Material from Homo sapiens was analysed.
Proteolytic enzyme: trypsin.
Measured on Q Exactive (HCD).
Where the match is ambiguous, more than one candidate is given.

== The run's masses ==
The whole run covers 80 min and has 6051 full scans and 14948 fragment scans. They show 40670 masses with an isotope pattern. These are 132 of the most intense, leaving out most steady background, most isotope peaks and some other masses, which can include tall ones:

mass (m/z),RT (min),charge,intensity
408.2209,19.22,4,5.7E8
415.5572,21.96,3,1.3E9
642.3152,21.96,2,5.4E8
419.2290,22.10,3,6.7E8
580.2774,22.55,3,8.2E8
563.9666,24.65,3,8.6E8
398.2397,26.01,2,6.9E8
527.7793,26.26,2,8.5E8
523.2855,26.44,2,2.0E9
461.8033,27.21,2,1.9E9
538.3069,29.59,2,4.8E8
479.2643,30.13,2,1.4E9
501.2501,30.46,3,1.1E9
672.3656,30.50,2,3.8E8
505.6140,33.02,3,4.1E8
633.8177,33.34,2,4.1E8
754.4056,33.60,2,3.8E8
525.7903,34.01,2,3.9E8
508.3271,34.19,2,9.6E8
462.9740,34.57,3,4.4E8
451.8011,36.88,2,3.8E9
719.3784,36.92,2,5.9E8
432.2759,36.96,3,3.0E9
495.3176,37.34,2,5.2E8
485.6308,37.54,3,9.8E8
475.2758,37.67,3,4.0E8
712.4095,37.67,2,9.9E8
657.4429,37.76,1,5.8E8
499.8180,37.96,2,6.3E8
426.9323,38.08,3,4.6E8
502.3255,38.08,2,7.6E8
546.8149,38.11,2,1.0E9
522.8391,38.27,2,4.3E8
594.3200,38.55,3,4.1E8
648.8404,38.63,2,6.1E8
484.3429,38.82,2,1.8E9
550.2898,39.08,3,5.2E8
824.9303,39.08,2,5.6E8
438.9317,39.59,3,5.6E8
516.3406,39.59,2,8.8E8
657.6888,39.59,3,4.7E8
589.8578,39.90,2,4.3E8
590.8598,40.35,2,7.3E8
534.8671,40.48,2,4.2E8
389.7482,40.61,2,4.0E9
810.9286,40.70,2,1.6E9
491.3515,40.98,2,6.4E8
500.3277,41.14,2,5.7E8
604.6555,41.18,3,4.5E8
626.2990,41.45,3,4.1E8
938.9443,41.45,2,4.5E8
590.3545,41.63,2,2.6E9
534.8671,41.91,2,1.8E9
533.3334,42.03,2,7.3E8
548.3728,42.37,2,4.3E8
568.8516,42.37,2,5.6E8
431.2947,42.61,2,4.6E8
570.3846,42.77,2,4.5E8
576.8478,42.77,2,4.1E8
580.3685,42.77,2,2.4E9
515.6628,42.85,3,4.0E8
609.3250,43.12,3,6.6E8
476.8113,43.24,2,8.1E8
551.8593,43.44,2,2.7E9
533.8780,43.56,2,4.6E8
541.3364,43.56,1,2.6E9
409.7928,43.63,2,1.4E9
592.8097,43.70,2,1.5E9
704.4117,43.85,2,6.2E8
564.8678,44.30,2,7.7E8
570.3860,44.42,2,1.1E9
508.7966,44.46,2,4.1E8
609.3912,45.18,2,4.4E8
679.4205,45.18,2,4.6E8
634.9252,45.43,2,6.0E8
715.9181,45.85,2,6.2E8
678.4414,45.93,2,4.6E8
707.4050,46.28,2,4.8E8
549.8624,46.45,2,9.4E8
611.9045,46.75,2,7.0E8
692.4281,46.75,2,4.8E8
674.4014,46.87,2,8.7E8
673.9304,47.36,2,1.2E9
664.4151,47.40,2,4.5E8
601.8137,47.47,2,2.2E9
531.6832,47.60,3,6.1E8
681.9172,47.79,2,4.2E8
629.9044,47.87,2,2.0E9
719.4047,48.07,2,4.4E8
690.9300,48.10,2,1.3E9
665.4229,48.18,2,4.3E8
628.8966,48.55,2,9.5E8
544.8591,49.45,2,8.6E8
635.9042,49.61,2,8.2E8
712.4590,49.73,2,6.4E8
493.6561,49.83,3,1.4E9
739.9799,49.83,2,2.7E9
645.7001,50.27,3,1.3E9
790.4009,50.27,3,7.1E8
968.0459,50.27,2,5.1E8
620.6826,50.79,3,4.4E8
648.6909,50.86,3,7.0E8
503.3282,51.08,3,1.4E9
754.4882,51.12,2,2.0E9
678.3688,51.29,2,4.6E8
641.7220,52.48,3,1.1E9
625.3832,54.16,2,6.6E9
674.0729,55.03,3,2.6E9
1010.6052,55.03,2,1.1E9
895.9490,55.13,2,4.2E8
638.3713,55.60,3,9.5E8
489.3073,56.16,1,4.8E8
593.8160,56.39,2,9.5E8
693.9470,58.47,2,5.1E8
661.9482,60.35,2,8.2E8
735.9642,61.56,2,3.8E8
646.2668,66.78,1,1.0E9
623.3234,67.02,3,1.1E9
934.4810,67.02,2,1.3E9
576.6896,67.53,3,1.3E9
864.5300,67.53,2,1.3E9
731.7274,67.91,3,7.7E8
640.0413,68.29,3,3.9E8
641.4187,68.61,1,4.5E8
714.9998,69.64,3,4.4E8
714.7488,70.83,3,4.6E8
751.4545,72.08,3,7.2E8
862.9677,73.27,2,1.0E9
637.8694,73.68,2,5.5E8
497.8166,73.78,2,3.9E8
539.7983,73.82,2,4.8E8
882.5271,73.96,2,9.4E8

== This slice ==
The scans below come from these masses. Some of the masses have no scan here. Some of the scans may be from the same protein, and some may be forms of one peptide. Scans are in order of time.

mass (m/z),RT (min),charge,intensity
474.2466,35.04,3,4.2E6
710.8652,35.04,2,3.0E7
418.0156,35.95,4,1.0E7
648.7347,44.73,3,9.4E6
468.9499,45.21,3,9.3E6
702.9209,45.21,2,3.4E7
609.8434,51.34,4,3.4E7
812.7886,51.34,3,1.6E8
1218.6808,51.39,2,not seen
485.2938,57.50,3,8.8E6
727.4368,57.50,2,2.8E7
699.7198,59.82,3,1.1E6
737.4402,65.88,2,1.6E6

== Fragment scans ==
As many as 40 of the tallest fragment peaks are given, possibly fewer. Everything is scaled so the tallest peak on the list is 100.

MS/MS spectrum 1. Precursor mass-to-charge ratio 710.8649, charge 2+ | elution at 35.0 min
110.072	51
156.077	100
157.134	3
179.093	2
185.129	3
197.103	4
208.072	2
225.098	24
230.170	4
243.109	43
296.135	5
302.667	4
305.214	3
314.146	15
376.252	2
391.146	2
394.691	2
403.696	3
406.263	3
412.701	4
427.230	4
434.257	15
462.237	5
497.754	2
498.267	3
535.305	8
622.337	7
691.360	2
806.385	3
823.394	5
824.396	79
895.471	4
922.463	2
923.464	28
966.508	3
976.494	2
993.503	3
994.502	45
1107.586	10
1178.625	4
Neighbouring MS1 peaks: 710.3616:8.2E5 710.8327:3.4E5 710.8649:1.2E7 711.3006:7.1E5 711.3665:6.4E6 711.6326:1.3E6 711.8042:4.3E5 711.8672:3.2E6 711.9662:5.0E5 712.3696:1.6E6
Peak assignments: imm(H) = 110.072; y1 = 156.077; AL-CO internal = 157.134; AL internal = 185.129; y2-H2O = 225.098; y2 = 243.109; y3-H2O = 296.135; tag ion = 305.214; y3 = 314.146; TSSD internal = 391.146; a1 = 406.263; y4 = 427.230; b1 = 434.257; y5 = 498.267; b2 = 535.305; b3 = 622.337; b4-H2O = 691.360; b5-H2O = 806.385; b5 = 824.396; a6 = 895.471; b6 = 923.464; a7 = 966.508; b7-H2O = 976.494; b7 = 994.502; b8 = 1107.586; b9 = 1178.625
Possible identities: {"[+304.2071]-ETSSDVALASH": "near certain, 99%"}

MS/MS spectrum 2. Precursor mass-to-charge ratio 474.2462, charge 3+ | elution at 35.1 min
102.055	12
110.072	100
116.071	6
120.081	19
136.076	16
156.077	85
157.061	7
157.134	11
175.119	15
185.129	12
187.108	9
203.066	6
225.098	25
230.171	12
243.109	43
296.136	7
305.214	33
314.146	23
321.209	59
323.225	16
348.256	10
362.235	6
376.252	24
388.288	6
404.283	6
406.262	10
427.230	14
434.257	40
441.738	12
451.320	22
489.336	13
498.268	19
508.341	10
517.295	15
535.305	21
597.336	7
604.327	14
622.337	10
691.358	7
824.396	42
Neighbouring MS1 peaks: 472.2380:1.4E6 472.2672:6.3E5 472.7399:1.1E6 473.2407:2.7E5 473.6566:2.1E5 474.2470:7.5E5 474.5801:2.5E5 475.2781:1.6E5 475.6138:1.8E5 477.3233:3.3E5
Same neutral mass as scan 1, at another charge and at about the same time. Recurring here: that scan's b2, b3, b5, y1, y2, y3, y4 and y5.
Peak assignments: imm(E) = 102.055; imm(H) = 110.072; y1 = 156.077; AL-CO internal = 157.134; AL internal = 185.129; SD internal = 203.066; y2-H2O = 225.098; y2 = 243.109; y3-H2O = 296.136; tag ion = 305.214; y3 = 314.146; a1 = 406.262; y4 = 427.230; b1 = 434.257; y5 = 498.268; b2-H2O = 517.295; b2 = 535.305; y6 = 597.336; b3-H2O = 604.327; b3 = 622.337; b4-H2O = 691.358; b5 = 824.396
Possible identities: {"[+304.2071]-ETSSDVALASH": "near certain, 99%"}

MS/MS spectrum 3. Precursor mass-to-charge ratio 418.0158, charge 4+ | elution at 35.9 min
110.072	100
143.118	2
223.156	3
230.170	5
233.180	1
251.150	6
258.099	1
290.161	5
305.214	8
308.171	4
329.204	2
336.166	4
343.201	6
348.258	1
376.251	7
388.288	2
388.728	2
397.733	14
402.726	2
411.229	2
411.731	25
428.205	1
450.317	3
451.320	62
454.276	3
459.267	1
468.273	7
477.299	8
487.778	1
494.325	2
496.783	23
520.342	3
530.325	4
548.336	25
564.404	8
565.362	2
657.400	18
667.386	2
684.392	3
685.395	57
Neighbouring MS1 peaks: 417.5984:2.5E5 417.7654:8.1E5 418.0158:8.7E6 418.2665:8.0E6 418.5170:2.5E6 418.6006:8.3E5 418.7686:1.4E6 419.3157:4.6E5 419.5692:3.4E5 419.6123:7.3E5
Peak assignments: imm(H) = 110.072; HL-CO internal = 223.156; HL internal = 251.150; tag ion = 305.214; HLG internal = 308.171; b4++ = 343.201; a1 = 348.258; b1 = 376.251; b5-H2O++ = 402.726; b5++ = 411.731; y1 = 451.320; b6-H2O++ = 459.267; b6++ = 468.273; b2 = 477.299; b7-H2O++ = 487.778; b7++ = 496.783; a3 = 520.342; b3-H2O = 530.325; b3 = 548.336; y2 = 564.404; a4 = 657.400; b4-H2O = 667.386; b4 = 685.395
Possible identities: {"[+304.2071]-ATAHHLGLLK[+304.2071]": "near certain, 99%"}

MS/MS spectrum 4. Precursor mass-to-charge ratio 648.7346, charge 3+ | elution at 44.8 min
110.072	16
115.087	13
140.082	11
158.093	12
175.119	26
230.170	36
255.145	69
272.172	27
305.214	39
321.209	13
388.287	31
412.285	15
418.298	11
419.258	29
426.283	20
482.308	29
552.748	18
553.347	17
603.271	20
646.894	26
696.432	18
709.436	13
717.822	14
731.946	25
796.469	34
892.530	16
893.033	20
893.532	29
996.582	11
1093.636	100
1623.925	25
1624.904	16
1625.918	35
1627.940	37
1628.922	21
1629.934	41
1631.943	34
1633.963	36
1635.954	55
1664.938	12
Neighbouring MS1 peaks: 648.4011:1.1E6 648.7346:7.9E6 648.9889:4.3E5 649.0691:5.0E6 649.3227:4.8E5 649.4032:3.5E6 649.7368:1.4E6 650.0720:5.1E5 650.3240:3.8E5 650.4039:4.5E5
Peak assignments: y1-NH3 = 158.093; y1 = 175.119; y2-NH3 = 255.145; y2 = 272.172; tag ion = 305.214; b1 = 419.258; b2++ = 426.283; y4 = 482.308; y5 = 553.347; b7++ = 646.894; b8++ = 696.432; y7 = 709.436; b9++ = 731.946; y8 = 796.469; y9-NH3 = 892.530; y10 = 996.582; y11 = 1093.636
Possible identities: {"[+304.2071]-NK[+304.2071]PSLSGVAPLPR": "near certain, 99%"}

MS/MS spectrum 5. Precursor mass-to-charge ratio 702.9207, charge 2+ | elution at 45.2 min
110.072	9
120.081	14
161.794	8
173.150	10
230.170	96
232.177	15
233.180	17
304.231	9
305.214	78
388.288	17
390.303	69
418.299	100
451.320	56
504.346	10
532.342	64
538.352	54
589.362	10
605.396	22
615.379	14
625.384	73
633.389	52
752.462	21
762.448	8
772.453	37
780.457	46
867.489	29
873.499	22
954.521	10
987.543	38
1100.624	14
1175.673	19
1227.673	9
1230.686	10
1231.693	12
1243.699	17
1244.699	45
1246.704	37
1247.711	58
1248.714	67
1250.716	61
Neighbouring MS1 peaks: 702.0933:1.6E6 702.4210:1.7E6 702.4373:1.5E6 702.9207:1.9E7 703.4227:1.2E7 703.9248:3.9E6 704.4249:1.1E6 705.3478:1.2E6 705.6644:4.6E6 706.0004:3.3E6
Peak assignments: imm(F) = 120.081; tag ion = 305.214; a1 = 390.303; b1 = 418.299; y1 = 451.320; a2 = 504.346; b2 = 532.342; y2 = 538.352; a3 = 605.396; b3-H2O = 615.379; y3 = 625.384; b3 = 633.389; a4 = 752.462; b4-H2O = 762.448; y4 = 772.453; b4 = 780.457; b5 = 867.489; y5 = 873.499; b6 = 954.521; y6 = 987.543
Possible identities: {"[+304.2071]-LNTFSSK[+304.2071]": "near certain, 99%"}

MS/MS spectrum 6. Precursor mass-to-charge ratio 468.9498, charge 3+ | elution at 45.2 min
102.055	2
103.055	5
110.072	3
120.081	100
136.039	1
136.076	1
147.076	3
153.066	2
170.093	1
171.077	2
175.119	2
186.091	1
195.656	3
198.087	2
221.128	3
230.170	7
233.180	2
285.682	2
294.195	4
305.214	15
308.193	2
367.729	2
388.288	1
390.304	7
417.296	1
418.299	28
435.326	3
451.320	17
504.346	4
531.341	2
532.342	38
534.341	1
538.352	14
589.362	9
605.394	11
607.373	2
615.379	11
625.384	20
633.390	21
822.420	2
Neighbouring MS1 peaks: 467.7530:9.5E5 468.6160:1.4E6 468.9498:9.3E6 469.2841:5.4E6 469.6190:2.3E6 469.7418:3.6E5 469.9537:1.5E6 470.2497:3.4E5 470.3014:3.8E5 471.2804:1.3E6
Same neutral mass as scan 5, at another charge and at about the same time. The peaks in common include scan 5's b1, b2, b3, y1, y2 and y3.
Peak assignments: imm(F) = 120.081; tag ion = 305.214; a1 = 390.304; b1 = 418.299; y1 = 451.320; a2 = 504.346; b2 = 532.342; y2 = 538.352; a3 = 605.394; y3-H2O = 607.373; b3-H2O = 615.379; y3 = 625.384; b3 = 633.390
Possible identities: {"[+304.2071]-LNTFSSK[+304.2071]": "near certain, 99%"}

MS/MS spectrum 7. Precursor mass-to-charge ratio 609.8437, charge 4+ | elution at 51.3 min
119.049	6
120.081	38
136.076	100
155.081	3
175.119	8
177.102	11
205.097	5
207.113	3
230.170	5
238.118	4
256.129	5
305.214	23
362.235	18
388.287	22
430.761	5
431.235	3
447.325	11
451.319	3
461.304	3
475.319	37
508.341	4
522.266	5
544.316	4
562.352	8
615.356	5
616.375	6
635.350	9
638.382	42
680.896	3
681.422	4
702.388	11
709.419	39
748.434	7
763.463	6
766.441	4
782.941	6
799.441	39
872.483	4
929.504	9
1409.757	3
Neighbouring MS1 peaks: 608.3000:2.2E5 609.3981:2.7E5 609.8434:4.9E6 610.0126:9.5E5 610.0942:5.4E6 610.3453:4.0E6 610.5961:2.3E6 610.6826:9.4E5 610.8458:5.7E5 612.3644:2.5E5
Peak assignments: imm(F) = 120.081; imm(Y) = 136.076; y1 = 175.119; GF-CO internal = 177.102; GF internal = 205.097; PSA-H2O internal = 238.118; PSA internal = 256.129; tag ion = 305.214; b1 = 362.235; y3 = 431.235; a2 = 447.325; b2 = 475.319; y4 = 544.316; EK[+304.2071] internal = 562.352; y5 = 615.356; y8++ = 616.375; b3 = 638.382; y9++ = 680.896; a4 = 681.422; y6 = 702.388; b4 = 709.419; GFEK[+304.2071] internal = 766.441; y11++ = 782.941; y7 = 799.441; b5 = 872.483; b6 = 929.504
Possible identities: {"[+304.2071]-GIYAYGFEK[+304.2071]PSAIQQR": "near certain, 99%"}

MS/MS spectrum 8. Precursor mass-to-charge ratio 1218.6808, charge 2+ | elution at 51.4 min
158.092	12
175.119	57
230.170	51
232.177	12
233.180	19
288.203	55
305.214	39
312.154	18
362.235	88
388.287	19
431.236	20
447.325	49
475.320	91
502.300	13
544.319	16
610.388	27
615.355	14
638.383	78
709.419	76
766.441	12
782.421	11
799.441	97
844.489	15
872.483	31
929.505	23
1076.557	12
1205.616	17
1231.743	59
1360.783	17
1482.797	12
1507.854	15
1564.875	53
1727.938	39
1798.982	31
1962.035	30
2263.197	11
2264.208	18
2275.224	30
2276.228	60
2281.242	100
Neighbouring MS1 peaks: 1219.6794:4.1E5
The same neutral mass as scan 7, in a different charge state and at about the same time. Recurring here: scan 7's b4, b5, b6, y1, y3, y4, y5 and y7.
Peak assignments: y1-NH3 = 158.092; y1 = 175.119; tag ion = 305.214; b1 = 362.235; y3 = 431.236; a2 = 447.325; b2 = 475.320; y4 = 544.319; a3 = 610.388; y5 = 615.355; b3 = 638.383; b4 = 709.419; GFEK[+304.2071] internal = 766.441; y7-NH3 = 782.421; y7 = 799.441; a5 = 844.489; b5 = 872.483; b6 = 929.505; b8 = 1205.616; y8 = 1231.743; y9 = 1360.783; y10 = 1507.854; y11 = 1564.875; y12 = 1727.938; y13 = 1798.982; y14 = 1962.035
Possible identities: {"[+304.2071]-GIYAYGFEK[+304.2071]PSAIQQR": "near certain, 99%"}

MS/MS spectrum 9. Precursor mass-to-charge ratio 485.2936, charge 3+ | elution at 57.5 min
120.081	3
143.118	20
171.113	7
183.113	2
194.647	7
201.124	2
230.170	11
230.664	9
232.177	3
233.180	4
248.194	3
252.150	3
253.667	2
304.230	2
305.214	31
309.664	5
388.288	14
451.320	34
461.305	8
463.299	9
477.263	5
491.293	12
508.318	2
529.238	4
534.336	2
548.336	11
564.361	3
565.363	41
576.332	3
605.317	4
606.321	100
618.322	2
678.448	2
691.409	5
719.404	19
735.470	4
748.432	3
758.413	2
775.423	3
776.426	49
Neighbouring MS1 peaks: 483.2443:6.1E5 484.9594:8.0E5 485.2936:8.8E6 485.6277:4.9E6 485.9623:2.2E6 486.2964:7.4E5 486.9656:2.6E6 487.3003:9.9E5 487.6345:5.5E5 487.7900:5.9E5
Peak assignments: LG-CO internal = 143.118; LG internal = 171.113; tag ion = 305.214; y1 = 451.320; a1 = 463.299; b1 = 491.293; y2-NH3 = 548.336; y2 = 565.363; b2 = 606.321; y3 = 678.448; a3 = 691.409; b3 = 719.404; y4 = 735.470; a4 = 748.432; b4-H2O = 758.413; b4 = 776.426
Possible identities: {"[+304.2071]-WDLGLNK[+304.2071]": "near certain, 99%"}

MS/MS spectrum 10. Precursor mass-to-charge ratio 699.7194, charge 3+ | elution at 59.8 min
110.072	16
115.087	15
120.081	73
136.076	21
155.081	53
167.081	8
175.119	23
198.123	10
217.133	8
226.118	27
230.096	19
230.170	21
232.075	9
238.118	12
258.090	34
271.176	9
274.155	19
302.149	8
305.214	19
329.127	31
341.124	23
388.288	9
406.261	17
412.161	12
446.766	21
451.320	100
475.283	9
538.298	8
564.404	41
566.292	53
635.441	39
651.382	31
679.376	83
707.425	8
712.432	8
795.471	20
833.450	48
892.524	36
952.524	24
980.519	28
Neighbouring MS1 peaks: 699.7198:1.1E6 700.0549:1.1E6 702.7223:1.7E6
Peak assignments: imm(F) = 120.081; PG internal = 155.081; PGA internal = 226.118; PC[+57.0215]-CO internal = 230.096; C[+57.0215]A internal = 232.075; PC[+57.0215] internal = 258.090; PGF internal = 302.149; tag ion = 305.214; APC[+57.0215] internal = 329.127; b1 = 406.261; y5++ = 446.766; y1 = 451.320; a2 = 538.298; y2 = 564.404; b2 = 566.292; y3 = 635.441; a3 = 651.382; b3 = 679.376; y4 = 795.471; b5 = 833.450; y5 = 892.524; a6 = 952.524; b6 = 980.519
Possible identities: {"[+304.2071]-TC[+57.0215]LPGFPGAPC[+57.0215]AIK[+304.2071]": "near certain, 99%"}

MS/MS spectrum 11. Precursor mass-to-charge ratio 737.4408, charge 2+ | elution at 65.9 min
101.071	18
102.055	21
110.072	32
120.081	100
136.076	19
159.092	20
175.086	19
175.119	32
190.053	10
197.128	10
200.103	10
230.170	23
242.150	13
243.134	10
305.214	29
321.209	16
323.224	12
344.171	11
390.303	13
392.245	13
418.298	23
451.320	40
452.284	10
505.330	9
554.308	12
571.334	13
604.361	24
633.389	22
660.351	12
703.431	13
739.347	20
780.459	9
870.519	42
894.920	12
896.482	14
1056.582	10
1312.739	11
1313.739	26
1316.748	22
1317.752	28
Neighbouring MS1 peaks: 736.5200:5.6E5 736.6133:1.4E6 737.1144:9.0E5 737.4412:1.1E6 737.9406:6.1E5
Peak assignments: imm(W) = 159.092; y1 = 175.119; tag ion = 305.214; y2-NH3 = 344.171; a1 = 390.303; b1 = 418.298; y4-NH3 = 554.308; y4 = 571.334; b3 = 604.361; b4 = 703.431; y7 = 870.519; y9 = 1056.582
Possible identities: {"[+304.2071]-LADVVTPLWR": "near certain, 99%"}

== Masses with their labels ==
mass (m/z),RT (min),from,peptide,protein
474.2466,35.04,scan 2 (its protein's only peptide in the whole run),[+304.2071]-ETSSDVALASH,DFFA (rests on one peptide)
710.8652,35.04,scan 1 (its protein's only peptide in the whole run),[+304.2071]-ETSSDVALASH,DFFA (rests on one peptide)
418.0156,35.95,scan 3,[+304.2071]-ATAHHLGLLK[+304.2071],DRG1
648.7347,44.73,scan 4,[+304.2071]-NK[+304.2071]PSLSGVAPLPR,HCFC1
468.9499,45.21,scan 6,[+304.2071]-LNTFSSK[+304.2071],CORO1C (or a close relative)
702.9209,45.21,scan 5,[+304.2071]-LNTFSSK[+304.2071],CORO1C (or a close relative)
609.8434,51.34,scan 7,[+304.2071]-GIYAYGFEK[+304.2071]PSAIQQR,EIF4A2 (or a close relative)
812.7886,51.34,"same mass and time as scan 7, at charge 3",[+304.2071]-GIYAYGFEK[+304.2071]PSAIQQR,EIF4A2 (or a close relative)
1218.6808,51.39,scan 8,[+304.2071]-GIYAYGFEK[+304.2071]PSAIQQR,EIF4A2 (or a close relative)
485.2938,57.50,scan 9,[+304.2071]-WDLGLNK[+304.2071],UPF1
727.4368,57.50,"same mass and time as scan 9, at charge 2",[+304.2071]-WDLGLNK[+304.2071],UPF1
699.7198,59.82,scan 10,[+304.2071]-TC[+57.0215]LPGFPGAPC[+57.0215]AIK[+304.2071],HCFC1
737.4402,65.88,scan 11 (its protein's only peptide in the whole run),[+304.2071]-LADVVTPLWR,TRMT2B (rests on one peptide)

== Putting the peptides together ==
- Scans 4 and 10: 2 peptides of Host cell factor 1 (HCFC1, P51610). These scans cover residues 243-255 and 1885-1898 of its 2035 residues.